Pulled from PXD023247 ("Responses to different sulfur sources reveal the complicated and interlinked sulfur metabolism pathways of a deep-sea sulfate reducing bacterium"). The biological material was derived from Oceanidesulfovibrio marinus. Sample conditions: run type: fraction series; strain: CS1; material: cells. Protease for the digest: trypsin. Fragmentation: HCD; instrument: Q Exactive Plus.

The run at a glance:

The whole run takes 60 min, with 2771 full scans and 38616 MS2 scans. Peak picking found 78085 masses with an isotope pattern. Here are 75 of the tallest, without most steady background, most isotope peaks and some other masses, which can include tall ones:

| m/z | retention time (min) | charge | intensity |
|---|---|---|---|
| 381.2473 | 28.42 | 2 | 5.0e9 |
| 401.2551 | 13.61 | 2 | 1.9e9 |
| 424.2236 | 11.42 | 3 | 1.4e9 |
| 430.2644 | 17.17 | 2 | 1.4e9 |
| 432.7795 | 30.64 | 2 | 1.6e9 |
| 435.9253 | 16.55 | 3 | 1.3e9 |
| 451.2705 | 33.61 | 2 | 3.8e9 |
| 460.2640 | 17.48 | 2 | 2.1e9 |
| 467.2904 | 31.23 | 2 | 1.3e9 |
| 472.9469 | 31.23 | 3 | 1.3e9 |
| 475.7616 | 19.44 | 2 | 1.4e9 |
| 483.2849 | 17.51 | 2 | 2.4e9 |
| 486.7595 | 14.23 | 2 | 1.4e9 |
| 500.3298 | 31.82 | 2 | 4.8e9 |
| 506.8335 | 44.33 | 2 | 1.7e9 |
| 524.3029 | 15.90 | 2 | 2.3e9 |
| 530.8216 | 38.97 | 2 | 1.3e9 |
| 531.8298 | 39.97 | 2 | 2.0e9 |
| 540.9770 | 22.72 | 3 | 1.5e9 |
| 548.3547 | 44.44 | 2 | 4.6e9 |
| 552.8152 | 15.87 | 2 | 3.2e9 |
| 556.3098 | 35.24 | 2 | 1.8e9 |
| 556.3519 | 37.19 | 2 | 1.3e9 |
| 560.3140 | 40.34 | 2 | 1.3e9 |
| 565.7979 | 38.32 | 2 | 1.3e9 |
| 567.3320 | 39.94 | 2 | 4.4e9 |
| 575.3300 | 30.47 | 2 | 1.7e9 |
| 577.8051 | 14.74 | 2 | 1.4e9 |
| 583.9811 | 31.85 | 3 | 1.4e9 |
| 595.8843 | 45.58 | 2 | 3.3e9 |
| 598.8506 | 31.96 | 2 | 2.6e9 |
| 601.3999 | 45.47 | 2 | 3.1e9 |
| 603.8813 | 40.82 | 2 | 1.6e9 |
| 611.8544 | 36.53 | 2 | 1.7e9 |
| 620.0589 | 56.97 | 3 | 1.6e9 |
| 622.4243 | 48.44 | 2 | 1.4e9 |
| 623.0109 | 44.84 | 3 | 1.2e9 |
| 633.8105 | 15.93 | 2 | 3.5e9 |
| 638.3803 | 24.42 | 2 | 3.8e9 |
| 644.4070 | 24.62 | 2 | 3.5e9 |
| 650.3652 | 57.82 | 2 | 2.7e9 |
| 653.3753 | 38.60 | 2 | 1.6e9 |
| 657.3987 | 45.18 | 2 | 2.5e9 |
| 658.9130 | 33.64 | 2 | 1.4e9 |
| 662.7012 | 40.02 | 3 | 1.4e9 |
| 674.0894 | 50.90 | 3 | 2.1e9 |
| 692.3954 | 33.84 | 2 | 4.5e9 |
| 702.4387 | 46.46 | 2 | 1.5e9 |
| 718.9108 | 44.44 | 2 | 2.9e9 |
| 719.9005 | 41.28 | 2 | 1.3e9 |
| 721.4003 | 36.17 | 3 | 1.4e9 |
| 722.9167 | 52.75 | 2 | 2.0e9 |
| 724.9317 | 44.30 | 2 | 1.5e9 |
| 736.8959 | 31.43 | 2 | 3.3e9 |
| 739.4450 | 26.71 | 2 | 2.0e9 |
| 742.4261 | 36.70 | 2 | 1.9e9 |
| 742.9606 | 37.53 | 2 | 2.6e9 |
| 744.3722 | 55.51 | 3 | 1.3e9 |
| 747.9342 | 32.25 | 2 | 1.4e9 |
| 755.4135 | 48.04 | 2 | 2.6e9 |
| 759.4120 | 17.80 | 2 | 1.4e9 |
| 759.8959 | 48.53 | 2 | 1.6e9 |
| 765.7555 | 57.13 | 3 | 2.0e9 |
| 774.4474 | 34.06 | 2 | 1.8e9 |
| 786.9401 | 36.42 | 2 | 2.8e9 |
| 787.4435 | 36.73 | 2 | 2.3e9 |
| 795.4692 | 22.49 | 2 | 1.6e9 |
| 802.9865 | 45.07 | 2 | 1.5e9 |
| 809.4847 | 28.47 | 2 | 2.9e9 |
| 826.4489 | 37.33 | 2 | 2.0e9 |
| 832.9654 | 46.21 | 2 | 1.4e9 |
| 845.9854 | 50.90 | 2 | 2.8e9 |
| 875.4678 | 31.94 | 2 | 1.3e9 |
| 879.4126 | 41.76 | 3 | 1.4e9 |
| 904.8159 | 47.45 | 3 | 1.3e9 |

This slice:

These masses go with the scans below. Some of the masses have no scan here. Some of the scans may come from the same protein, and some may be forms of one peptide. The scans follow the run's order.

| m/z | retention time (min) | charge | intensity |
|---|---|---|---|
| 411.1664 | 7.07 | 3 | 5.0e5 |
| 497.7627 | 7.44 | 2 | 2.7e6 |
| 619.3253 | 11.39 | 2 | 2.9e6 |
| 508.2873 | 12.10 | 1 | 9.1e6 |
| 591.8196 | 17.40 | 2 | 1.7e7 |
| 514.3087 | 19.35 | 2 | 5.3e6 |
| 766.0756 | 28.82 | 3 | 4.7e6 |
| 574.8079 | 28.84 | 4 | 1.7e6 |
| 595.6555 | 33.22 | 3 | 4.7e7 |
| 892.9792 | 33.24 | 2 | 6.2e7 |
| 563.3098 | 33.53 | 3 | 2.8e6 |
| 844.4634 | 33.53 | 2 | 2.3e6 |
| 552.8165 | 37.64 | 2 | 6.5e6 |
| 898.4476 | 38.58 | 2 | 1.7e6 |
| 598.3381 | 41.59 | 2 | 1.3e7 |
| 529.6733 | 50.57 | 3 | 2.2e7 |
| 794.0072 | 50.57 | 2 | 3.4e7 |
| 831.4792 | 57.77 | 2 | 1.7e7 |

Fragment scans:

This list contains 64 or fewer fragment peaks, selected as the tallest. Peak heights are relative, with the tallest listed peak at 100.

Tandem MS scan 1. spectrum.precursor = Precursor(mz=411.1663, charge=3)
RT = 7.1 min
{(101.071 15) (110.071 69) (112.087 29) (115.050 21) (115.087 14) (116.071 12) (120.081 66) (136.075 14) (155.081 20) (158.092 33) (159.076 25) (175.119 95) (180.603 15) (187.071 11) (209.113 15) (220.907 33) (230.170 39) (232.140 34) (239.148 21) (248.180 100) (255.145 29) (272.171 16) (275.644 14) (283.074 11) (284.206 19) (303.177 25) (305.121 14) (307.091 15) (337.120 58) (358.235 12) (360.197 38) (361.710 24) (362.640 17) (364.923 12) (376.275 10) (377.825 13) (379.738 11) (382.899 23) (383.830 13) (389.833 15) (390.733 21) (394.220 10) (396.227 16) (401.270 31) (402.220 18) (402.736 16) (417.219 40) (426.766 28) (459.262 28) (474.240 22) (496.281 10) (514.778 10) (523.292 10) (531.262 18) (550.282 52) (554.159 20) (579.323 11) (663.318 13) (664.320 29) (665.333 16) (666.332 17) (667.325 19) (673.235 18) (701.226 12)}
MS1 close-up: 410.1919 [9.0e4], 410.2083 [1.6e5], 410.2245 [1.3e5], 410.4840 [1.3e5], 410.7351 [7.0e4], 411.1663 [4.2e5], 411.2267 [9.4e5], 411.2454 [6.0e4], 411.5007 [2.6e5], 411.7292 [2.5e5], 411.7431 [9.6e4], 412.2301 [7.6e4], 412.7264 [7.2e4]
Fragment matches: no ion series assigned
Proposed peptides: unknown

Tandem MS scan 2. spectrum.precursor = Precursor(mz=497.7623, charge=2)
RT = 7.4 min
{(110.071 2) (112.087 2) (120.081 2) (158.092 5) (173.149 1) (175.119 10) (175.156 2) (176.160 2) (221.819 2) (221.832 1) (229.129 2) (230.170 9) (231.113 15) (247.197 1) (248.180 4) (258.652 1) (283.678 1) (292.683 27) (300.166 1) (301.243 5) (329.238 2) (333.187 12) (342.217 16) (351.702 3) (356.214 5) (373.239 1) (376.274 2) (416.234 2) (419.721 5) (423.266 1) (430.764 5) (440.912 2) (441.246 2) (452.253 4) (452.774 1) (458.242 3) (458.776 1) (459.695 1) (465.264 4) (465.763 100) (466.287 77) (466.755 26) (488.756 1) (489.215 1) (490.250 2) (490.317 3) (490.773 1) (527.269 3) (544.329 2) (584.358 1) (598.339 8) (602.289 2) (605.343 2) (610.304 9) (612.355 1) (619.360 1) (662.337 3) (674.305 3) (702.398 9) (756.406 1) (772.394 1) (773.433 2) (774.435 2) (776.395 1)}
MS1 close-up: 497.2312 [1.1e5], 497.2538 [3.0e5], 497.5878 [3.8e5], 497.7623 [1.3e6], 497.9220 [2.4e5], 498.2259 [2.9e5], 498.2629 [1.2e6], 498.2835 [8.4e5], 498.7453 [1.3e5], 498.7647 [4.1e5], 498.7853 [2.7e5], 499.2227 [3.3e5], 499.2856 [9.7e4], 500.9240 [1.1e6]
Fragment matches: 175.119 is y1, 333.187 is y3, 329.238 is b1, 662.337 is b4, 158.092 is y1-NH3, 229.129 is y2-NH3, 602.289 is y6-CH4SO, 598.339 is b4-CH4SO, 756.406 is b6-CH4SO, 301.243 is a1, 465.763 is parent-CH4SO^2, 488.756 is parent-H2O^2, 112.087 is R-NH3 immonium, 230.170 is tag ion
Proposed peptides:
1) [+229.1629]-VAM[+15.9949]DSAR	very low
Protein: Glutamate synthase (NADPH), homotetrameric (gltA, A0A6P1ZBI1), if the peptide is right

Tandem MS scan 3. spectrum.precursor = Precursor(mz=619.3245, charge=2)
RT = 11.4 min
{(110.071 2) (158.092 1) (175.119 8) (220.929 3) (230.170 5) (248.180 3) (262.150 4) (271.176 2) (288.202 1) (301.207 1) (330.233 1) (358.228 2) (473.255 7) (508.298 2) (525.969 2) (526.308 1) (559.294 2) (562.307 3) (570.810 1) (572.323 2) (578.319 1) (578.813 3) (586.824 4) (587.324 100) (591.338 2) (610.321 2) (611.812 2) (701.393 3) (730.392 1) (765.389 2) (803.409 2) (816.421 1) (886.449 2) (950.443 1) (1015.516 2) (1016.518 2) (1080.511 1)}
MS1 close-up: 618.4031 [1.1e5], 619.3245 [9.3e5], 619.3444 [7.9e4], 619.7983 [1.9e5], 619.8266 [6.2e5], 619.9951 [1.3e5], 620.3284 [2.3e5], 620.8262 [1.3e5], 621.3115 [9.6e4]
Fragment matches: 175.119 is y1, 288.202 is y2, 765.389 is y7, 358.228 is b1, 473.255 is b2, 572.323 is b3, 803.409 is b6, 950.443 is b7, 158.092 is y1-NH3, 271.176 is y2-NH3, 701.393 is y7-CH4SO, 816.421 is y8-CH4SO, 886.449 is b7-CH4SO, 330.233 is a1, 587.324 is parent-CH4SO^2, 610.321 is parent-H2O^2, 230.170 is tag ion
Proposed peptides:
1) [+229.1629]-QDVSGSM[+15.9949]IR	high
Protein: Probable nicotinate-nucleotide adenylyltransferase (nadD, A0A6P1ZIG3)

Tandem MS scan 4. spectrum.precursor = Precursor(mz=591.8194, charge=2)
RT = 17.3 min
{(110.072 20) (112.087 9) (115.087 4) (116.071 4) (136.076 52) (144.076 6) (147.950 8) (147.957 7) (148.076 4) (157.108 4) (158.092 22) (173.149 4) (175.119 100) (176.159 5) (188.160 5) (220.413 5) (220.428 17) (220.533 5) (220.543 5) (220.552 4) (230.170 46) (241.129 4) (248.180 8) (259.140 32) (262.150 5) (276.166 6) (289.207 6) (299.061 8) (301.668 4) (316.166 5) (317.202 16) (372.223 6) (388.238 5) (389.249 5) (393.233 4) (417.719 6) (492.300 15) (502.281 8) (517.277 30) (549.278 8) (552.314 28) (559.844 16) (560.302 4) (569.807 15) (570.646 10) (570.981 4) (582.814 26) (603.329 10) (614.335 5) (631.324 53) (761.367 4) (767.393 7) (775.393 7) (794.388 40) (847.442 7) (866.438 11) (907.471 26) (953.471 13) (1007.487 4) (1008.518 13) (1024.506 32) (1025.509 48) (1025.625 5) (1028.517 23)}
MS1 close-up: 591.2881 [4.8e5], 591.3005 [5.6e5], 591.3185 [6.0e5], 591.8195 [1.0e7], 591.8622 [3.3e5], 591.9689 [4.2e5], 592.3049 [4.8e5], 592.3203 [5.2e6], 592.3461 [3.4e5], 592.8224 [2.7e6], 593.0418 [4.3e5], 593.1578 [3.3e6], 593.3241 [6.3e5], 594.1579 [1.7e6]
Fragment matches: 175.119 is y1, 276.166 is y2, 389.249 is y3, 552.314 is y4, 866.438 is y7, 317.202 is b1, 388.238 is b2, 502.281 is b3, 631.324 is b4, 794.388 is b5, 907.471 is b6, 1008.518 is b7, 157.108 is y1-H2O, 158.092 is y1-NH3, 259.140 is y2-NH3, 372.223 is y3-NH3, 289.207 is a1, 603.329 is a4, 582.814 is parent-H2O^2, 112.087 is R-NH3 immonium, 136.076 is Y immonium, 230.170 is tag ion
Proposed peptides:
1) [+229.1629]-SANEYLTR	high
Protein: Glutamate synthase (NADPH), homotetrameric (gltA, A0A6P1ZBI1)

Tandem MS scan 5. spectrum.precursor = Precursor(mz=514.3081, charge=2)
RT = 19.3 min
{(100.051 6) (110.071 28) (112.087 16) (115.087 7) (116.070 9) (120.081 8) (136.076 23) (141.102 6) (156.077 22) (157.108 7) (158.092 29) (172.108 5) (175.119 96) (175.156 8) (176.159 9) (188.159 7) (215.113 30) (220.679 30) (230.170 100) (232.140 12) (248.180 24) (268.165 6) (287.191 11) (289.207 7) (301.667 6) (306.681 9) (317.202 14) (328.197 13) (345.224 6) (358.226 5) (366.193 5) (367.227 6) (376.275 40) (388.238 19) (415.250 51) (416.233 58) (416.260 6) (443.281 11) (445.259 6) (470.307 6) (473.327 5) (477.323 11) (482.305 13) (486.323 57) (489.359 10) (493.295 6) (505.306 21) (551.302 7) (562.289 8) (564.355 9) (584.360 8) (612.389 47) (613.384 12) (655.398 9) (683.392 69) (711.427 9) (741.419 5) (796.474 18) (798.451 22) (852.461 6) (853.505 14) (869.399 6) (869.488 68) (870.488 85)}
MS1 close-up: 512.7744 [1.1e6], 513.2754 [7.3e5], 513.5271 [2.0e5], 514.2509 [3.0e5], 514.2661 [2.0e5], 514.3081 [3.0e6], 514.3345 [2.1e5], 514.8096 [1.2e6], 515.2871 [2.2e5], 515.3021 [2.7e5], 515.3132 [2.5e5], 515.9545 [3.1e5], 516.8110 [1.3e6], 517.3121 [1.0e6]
Fragment matches: 175.119 is y1, 232.140 is y2, 345.224 is y3, 416.260 is y4, 741.419 is y7, 287.191 is b1, 416.233 is b2, 683.392 is b5, 796.474 is b6, 853.505 is b7, 157.108 is y1-H2O, 158.092 is y1-NH3, 215.113 is y2-NH3, 328.197 is y3-NH3, 388.238 is a2, 655.398 is a5, 505.306 is parent-H2O^2, 268.165 is int(PVA), 112.087 is R-NH3 immonium, 230.170 is tag ion
Proposed peptides:
1) [+229.1629]-GEPVAIGR	high
Protein: Glutamate synthase (NADPH), homotetrameric (gltA, A0A6P1ZBI1)

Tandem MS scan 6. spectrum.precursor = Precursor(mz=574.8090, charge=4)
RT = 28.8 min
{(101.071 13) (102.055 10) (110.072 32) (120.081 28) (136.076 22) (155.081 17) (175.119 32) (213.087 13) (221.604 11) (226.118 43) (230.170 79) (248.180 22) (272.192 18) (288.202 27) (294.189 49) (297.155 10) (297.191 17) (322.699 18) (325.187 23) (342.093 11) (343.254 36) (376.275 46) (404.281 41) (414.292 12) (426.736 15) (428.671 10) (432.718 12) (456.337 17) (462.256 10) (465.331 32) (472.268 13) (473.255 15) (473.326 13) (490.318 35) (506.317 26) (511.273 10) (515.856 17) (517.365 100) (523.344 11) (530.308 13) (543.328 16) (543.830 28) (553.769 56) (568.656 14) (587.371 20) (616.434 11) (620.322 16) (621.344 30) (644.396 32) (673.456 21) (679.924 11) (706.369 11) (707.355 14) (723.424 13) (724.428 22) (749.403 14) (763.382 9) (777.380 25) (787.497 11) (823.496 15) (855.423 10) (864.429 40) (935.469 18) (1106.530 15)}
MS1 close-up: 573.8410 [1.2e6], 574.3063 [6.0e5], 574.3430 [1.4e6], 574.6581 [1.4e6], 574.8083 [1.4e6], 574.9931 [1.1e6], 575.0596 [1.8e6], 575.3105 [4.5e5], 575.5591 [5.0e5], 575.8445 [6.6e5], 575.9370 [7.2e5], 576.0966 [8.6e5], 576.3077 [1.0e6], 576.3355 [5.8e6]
Fragment matches: 376.275 is y1, 490.318 is y2, 587.371 is y3, 294.189 is y3^2, 644.396 is y4, 322.699 is y4^2, 473.255 is b3, 620.322 is b4, 707.355 is b5, 777.380 is b13^2, 855.423 is b15^2, 101.071 is Q immonium, 102.055 is E immonium, 110.072 is H immonium, 120.081 is F immonium, 230.170 is tag ion
Proposed peptides:
1) [+229.1629]-GAN[+0.9840]FSLQAGHPNEVGPNK[+229.1629]	medium
Protein: Gamma-glutamyltransferase family protein (E8L03_02690, A0ABX6NM64), if the peptide is right

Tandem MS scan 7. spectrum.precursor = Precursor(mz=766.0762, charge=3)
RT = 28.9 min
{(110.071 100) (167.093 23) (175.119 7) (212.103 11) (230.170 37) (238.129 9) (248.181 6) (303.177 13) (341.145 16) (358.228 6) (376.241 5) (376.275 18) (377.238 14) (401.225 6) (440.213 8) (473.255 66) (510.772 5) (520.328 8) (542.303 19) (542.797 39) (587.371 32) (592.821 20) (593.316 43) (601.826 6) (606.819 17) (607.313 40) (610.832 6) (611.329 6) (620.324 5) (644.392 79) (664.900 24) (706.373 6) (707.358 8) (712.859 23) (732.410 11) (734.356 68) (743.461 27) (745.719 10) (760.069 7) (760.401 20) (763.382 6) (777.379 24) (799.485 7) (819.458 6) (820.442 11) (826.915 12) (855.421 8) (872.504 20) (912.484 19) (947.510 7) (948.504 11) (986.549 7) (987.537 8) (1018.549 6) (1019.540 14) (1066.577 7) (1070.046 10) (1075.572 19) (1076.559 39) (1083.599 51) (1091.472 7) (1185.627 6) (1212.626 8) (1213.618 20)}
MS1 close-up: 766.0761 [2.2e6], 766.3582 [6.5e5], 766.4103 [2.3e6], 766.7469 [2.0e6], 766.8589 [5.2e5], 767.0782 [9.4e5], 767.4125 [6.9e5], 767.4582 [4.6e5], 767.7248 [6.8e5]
Fragment matches: 376.275 is y1, 587.371 is y3, 644.392 is y4, 743.461 is y5, 872.504 is y6, 986.549 is y7, 1083.599 is y8, 542.303 is y8^2, 610.832 is y9^2, 912.484 is y15^2, 358.228 is b2, 473.255 is b3, 620.324 is b4, 707.358 is b5, 820.442 is b6, 948.504 is b7, 1019.540 is b8, 1076.559 is b9, 1213.618 is b10, 607.313 is b10^2, 712.859 is b12^2, 777.379 is b13^2, 826.915 is b14^2, 855.421 is b15^2, 1066.577 is y8-NH3, 601.826 is y9-H2O^2, 1185.627 is a10, 760.069 is parent-H2O^3, 760.401 is parent-NH3^3, 212.103 is int(PN), 341.145 is int(PNE), 440.213 is int(PNEV), 110.071 is H immonium, 230.170 is tag ion, 611.329 is y9^2+i
Proposed peptides:
1) [+229.1629]-GAN[+0.9840]FSLQAGHPNEVGPNK[+229.1629]	high
Protein: Gamma-glutamyltransferase family protein (E8L03_02690, A0ABX6NM64)

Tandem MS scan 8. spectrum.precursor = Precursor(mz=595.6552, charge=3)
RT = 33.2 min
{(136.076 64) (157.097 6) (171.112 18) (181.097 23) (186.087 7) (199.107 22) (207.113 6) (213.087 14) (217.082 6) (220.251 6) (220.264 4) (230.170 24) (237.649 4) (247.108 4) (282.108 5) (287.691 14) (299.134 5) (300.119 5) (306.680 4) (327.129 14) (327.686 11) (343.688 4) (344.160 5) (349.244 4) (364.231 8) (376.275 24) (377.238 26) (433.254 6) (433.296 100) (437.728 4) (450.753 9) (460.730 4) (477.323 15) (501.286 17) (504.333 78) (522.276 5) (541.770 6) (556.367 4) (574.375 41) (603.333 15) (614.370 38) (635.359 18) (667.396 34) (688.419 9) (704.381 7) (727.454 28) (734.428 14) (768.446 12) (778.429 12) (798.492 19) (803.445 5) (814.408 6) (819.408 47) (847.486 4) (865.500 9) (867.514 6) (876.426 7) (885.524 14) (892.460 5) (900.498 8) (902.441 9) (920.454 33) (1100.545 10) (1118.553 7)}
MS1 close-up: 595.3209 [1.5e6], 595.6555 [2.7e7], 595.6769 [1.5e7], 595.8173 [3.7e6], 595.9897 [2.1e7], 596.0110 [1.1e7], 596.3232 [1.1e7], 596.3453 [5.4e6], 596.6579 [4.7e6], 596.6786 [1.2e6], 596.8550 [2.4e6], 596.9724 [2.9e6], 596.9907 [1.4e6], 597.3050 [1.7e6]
Fragment matches: 376.275 is y1, 433.296 is y2, 504.333 is y3, 667.396 is y4, 768.446 is y5, 865.500 is y6, 433.254 is y6^2, 377.238 is b1, 603.333 is b3, 704.381 is b4, 819.408 is b5, 920.454 is b6, 1118.553 is b8, 847.486 is y6-H2O, 902.441 is b6-H2O, 1100.545 is b8-H2O, 349.244 is a1, 892.460 is a6, 171.112 is int(TP-CO), 181.097 is int(TP-H2O), 199.107 is int(TP), 217.082 is int(TD), 136.076 is Y immonium, 230.170 is tag ion
Proposed peptides:
1) [+229.1629]-FPETDTPTYAGK[+229.1629]	high
Protein: Glutamate synthase (NADPH), homotetrameric (gltA, A0A6P1ZBI1)
Likely interfering peptide: [+229.1629]-AAEILASPDNPTK[+229.1629] [z=3] - 477.323 is y2, 501.286 is b3, 574.375 is y3, 614.370 is b4, 688.419 is y4, 727.454 is b5, 798.492 is b6, 803.445 is y5, 885.524 is b7, 900.498 is y6

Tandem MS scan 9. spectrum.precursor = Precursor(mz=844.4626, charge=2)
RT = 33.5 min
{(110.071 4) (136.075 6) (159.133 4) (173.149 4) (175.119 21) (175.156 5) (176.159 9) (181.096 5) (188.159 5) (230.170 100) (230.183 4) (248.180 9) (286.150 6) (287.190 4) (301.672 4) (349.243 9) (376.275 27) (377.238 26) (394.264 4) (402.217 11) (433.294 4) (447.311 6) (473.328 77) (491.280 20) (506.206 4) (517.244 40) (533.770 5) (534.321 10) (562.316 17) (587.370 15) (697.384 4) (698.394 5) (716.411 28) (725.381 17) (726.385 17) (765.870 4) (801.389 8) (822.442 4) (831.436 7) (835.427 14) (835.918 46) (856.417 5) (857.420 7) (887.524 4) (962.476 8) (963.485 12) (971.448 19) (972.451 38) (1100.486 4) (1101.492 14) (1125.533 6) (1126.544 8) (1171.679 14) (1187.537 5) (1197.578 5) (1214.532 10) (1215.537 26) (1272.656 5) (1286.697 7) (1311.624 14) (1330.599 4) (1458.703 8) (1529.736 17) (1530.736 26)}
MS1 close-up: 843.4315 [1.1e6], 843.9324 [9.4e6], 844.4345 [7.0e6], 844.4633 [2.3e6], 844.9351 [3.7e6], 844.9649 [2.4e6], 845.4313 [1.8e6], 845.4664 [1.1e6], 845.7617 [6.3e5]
Fragment matches: 175.119 is y1, 887.524 is y8, 1171.679 is y11, 1286.697 is y12, 287.190 is b1, 402.217 is b2, 517.244 is b3, 801.389 is b6, 1272.656 is b11, 286.150 is y2-NH3, 230.170 is tag ion
Proposed peptides:
1) [+229.1629]-GDDQGVLTSVALQR	fairly high
Protein: Glutamate synthase (NADPH), homotetrameric (gltA, A0A6P1ZBI1)
Likely interfering peptide: [+229.1629]-FNAYMDENPK[+229.1629] [z=2] - 376.275 is y1, 473.328 is y2, 491.280 is b2, 562.316 is b3, 587.370 is y3, 716.411 is y4, 725.381 is b4, 831.436 is y5, 856.417 is b5, 962.476 is y6, 971.448 is b6, 1100.486 is b7, 1125.533 is y7, 1214.532 is b8

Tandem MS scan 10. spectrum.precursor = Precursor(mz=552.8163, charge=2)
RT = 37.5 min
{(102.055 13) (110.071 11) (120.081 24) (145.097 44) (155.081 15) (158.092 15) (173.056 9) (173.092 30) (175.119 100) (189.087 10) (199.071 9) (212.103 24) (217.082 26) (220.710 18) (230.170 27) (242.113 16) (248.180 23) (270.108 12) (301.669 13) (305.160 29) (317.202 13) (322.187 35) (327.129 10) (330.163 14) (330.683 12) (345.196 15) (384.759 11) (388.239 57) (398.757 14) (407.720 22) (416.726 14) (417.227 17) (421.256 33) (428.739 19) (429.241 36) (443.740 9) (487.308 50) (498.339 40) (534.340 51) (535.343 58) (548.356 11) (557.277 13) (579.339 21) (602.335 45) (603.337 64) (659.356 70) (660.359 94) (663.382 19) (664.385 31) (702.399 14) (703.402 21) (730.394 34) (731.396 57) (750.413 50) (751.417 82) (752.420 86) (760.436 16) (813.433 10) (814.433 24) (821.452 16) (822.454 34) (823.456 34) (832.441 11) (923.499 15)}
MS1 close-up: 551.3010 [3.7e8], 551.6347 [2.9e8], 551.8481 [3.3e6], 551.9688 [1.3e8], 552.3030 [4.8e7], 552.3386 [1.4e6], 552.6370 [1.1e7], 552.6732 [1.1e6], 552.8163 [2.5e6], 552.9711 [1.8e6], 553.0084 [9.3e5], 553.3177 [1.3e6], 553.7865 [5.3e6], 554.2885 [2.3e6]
Fragment matches: 175.119 is y1, 322.187 is y2, 548.356 is y4, 663.382 is y5, 760.436 is y6, 345.196 is b1, 557.277 is b3, 158.092 is y1-NH3, 305.160 is y2-NH3, 317.202 is a1, 120.081 is F immonium, 230.170 is tag ion
Proposed peptides:
1) [+229.1629]-DPDLIFR	high
Protein: Gamma-glutamyltransferase family protein (E8L03_02690, A0ABX6NM64)
Likely interfering peptide: [+229.1629]-SAVDGATASELVFR [z=3] - 388.239 is b2, 421.256 is y3, 487.308 is b3, 534.340 is y4, 602.335 is b4, 659.356 is b5, 730.394 is b6, 750.413 is y6, 821.452 is y7

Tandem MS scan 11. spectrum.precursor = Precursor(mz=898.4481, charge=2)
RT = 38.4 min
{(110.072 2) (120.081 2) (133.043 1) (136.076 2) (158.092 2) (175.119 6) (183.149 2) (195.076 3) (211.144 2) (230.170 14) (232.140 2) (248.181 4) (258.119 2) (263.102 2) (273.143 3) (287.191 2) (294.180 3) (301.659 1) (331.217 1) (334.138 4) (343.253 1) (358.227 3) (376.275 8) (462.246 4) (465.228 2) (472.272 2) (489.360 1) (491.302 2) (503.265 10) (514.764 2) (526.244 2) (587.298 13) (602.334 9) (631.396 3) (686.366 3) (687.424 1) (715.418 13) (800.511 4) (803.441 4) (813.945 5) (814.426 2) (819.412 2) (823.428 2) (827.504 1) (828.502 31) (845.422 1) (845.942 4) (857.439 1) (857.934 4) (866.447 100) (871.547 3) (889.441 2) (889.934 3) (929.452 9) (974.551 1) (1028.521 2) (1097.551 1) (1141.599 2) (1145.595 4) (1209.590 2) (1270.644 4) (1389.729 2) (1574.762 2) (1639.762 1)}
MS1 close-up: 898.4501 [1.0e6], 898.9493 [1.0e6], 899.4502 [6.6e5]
Fragment matches: 175.119 is y1, 232.140 is y2, 526.244 is y4, 1209.590 is y10, 287.191 is b1, 358.227 is b2, 472.272 is b3, 587.298 is b4, 686.366 is b5, 814.426 is b6, 929.452 is b7, 1028.521 is b8, 1141.599 is b9, 1270.644 is b10, 158.092 is y1-NH3, 462.246 is y4-CH4SO, 803.441 is y7-CH4SO, 1145.595 is y10-CH4SO, 866.447 is parent-CH4SO^2, 889.441 is parent-H2O^2, 889.934 is parent-NH3^2, 120.081 is F immonium, 230.170 is tag ion
Proposed peptides:
1) [+229.1629]-GANDVQDVLEFM[+15.9949]GR	high
Protein: Probable nicotinate-nucleotide adenylyltransferase (nadD, A0A6P1ZIG3)

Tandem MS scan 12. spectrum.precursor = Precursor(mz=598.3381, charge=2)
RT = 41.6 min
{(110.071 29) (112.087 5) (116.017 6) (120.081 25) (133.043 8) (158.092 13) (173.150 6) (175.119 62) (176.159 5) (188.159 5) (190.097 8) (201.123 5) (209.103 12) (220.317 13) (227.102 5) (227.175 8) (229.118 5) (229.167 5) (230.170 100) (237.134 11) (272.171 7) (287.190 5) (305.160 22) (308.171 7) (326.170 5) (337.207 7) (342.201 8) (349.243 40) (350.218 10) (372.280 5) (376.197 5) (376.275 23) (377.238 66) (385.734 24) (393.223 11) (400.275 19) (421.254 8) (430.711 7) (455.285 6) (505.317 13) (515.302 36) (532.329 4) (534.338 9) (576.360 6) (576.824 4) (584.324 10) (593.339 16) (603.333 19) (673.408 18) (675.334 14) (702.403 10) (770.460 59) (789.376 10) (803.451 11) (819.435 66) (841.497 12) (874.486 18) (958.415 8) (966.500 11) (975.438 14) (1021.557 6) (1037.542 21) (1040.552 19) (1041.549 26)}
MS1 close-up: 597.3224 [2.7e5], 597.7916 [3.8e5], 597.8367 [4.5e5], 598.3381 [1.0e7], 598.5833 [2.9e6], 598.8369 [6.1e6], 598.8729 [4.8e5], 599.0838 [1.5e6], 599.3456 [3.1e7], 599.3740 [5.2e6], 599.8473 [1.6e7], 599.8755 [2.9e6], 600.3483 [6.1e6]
Fragment matches: 175.119 is y1, 393.223 is y3, 593.339 is y5, 819.435 is y7, 377.238 is b1, 603.333 is b3, 702.403 is b4, 803.451 is b5, 874.486 is b6, 1021.557 is b7, 158.092 is y1-NH3, 305.160 is y2-NH3, 376.197 is y3-NH3, 349.243 is a1, 326.170 is int(PEV), 112.087 is R-NH3 immonium, 120.081 is F immonium, 230.170 is tag ion
Proposed peptides:
1) [+229.1629]-FPEVTAFR	high
Protein: Phosphoadenosine phosphosulfate reductase (DQK91_21290, A0A6P1ZBB9)

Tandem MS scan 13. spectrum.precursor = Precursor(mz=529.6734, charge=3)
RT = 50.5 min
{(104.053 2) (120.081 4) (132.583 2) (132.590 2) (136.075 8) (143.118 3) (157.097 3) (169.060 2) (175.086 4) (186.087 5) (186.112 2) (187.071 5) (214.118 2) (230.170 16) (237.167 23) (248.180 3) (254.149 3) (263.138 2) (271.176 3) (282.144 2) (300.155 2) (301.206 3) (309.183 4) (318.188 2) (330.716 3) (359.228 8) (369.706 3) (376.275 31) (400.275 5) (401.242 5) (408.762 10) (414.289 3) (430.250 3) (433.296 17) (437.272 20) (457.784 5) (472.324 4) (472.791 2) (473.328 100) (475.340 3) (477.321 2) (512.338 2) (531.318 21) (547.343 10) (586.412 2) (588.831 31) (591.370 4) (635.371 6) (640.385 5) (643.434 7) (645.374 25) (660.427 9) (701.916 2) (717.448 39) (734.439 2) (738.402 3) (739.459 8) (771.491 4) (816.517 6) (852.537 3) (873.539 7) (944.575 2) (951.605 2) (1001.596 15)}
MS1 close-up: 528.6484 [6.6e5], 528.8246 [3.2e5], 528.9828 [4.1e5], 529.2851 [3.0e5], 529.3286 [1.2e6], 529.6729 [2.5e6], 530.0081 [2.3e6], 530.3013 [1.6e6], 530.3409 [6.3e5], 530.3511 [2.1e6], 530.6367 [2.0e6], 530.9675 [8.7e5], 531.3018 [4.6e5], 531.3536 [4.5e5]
Fragment matches: 376.275 is y1, 473.328 is y2, 237.167 is y2^2, 586.412 is y3, 643.434 is y4, 771.491 is y6, 301.206 is b1, 400.275 is b2, 547.343 is b3, 660.427 is b4, 717.448 is b5, 816.517 is b6, 873.539 is b7, 944.575 is b8, 1001.596 is b9, 157.097 is int(GV), 186.087 is int(GAG), 214.118 is int(GVG), 120.081 is F immonium, 230.170 is tag ion
Proposed peptides:
1) [+229.1629]-AVFLGVGAGLPK[+229.1629]	high
Protein: Glutamate synthase (NADPH), homotetrameric (gltA, A0A6P1ZBI1)

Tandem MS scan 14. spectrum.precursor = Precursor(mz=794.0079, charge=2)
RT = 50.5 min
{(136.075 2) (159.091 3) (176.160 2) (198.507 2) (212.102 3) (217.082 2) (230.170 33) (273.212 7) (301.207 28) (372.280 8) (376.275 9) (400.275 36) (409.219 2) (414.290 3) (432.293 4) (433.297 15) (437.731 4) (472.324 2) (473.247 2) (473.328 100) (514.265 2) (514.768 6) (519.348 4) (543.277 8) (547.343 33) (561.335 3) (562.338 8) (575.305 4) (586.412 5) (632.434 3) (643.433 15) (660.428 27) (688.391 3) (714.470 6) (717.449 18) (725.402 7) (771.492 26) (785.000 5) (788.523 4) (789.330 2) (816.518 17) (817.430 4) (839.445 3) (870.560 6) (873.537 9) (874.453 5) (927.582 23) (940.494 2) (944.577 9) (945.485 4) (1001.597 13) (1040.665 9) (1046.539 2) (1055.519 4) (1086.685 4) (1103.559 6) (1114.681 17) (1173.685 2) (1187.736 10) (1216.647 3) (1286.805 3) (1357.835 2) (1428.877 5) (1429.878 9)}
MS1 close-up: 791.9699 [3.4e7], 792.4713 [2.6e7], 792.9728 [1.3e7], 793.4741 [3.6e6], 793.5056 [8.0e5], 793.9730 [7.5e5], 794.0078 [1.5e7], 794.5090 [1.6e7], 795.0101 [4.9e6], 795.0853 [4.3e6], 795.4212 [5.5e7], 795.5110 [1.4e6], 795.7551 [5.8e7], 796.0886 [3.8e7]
Same neutral mass as scan 13, at another charge and at about the same time. Recurring here: that scan's b7, b8, b9, y1, y2, y3, y4 and y6.
Fragment matches: 376.275 is y1, 473.328 is y2, 586.412 is y3, 643.433 is y4, 714.470 is y5, 771.492 is y6, 870.560 is y7, 927.582 is y8, 1040.665 is y9, 1187.736 is y10, 1286.805 is y11, 301.207 is b1, 400.275 is b2, 547.343 is b3, 660.428 is b4, 717.449 is b5, 816.518 is b6, 873.537 is b7, 944.577 is b8, 1001.597 is b9, 1114.681 is b10, 273.212 is a1, 372.280 is a2, 519.348 is a3, 632.434 is a4, 788.523 is a6, 1086.685 is a10, 785.000 is parent-H2O^2, 230.170 is tag ion
Proposed peptides:
1) [+229.1629]-AVFLGVGAGLPK[+229.1629]	high
Protein: Glutamate synthase (NADPH), homotetrameric (gltA, A0A6P1ZBI1)

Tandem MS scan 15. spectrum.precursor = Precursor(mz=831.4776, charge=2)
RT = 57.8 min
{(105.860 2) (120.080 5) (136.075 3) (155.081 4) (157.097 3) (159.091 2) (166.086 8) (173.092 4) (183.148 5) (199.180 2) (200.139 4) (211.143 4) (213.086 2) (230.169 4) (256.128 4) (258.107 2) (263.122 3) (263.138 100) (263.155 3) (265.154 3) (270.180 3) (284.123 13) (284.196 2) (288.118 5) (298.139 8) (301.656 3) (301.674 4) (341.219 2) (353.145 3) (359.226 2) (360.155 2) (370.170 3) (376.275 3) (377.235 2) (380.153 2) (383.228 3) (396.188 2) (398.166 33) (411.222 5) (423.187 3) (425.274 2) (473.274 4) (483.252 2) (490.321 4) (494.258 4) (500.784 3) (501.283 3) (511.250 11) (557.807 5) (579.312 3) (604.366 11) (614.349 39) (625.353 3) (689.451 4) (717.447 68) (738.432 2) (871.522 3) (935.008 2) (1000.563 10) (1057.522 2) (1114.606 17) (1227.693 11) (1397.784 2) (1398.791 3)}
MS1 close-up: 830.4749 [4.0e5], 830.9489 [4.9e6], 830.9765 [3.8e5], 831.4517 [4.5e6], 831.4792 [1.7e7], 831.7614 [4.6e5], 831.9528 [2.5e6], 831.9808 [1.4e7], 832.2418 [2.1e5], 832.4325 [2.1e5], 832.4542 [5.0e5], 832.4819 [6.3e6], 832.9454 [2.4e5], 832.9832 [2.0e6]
Fragment matches: 166.086 is y1, 265.154 is y2, 377.235 is b1, 490.321 is b2, 604.366 is b3, 717.447 is b4, 871.522 is b6, 1000.563 is b7, 1114.606 is b8, 1227.693 is b9, 1397.784 is b11, 689.451 is a4, 270.180 is int(IGV), 284.123 is int(PGE), 284.196 is int(LIG), 341.219 is int(LNL), 398.166 is int(PGEN), 511.250 is int(PGENL), 120.080 is F immonium, 230.169 is tag ion, 1398.791 is b11+i
Proposed peptides:
1) [+229.1629]-FLNLPGENLIGVF	high
Protein: Glutamate synthase (NADPH), homotetrameric (gltA, A0A6P1ZBI1)

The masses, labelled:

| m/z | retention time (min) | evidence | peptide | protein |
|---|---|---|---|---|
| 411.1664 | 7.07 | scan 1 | unknown | - |
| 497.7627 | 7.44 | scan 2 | [+229.1629]-VAM[+15.9949]DSAR (only a guess) | gltA, if the peptide is right |
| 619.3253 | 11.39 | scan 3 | [+229.1629]-QDVSGSM[+15.9949]IR | nadD |
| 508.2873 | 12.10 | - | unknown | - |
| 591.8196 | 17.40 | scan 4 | [+229.1629]-SANEYLTR | gltA |
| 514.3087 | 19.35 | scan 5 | [+229.1629]-GEPVAIGR | gltA |
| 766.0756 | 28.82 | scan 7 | [+229.1629]-GAN[+0.9840]FSLQAGHPNEVGPNK[+229.1629] | Gamma-glutamyltransferase family protein (A0ABX6NM64) |
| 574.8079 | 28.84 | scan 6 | [+229.1629]-GAN[+0.9840]FSLQAGHPNEVGPNK[+229.1629] (uncertain) | Gamma-glutamyltransferase family protein (A0ABX6NM64), if the peptide is right |
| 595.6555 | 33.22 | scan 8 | [+229.1629]-FPETDTPTYAGK[+229.1629] | gltA |
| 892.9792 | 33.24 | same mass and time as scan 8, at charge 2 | [+229.1629]-FPETDTPTYAGK[+229.1629] | gltA |
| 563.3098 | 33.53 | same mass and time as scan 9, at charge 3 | [+229.1629]-GDDQGVLTSVALQR | gltA |
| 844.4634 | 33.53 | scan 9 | [+229.1629]-GDDQGVLTSVALQR | gltA |
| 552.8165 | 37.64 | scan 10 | [+229.1629]-DPDLIFR | Gamma-glutamyltransferase family protein (A0ABX6NM64) |
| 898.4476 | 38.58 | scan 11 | [+229.1629]-GANDVQDVLEFM[+15.9949]GR | nadD |
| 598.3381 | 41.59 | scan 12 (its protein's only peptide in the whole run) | [+229.1629]-FPEVTAFR | Phosphoadenosine phosphosulfate reductase (A0A6P1ZBB9) (rests on one peptide) |
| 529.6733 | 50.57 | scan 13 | [+229.1629]-AVFLGVGAGLPK[+229.1629] | gltA |
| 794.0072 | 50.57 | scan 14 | [+229.1629]-AVFLGVGAGLPK[+229.1629] | gltA |
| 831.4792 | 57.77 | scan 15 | [+229.1629]-FLNLPGENLIGVF | gltA |

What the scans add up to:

- Scans 3 and 11: 2 peptides of Probable nicotinate-nucleotide adenylyltransferase (nadD, A0A6P1ZIG3). These scans cover residues 164-177 and 225-233 of its 273 residues.
- Scans 4, 5, 8, 9, 13, 14 and 15: 6 peptides of Glutamate synthase (NADPH), homotetrameric (gltA, A0A6P1ZBI1). These scans cover residues 119-126, 246-278, 287-298 and 363-376 of its 483 residues. Scan 2 may belong here too.
- Scans 7 and 10: 2 peptides of Gamma-glutamyltransferase family protein (E8L03_02690, A0ABX6NM64). These scans cover residues 5-11 and 404-421 of its 555 residues. Scan 6 may belong here too.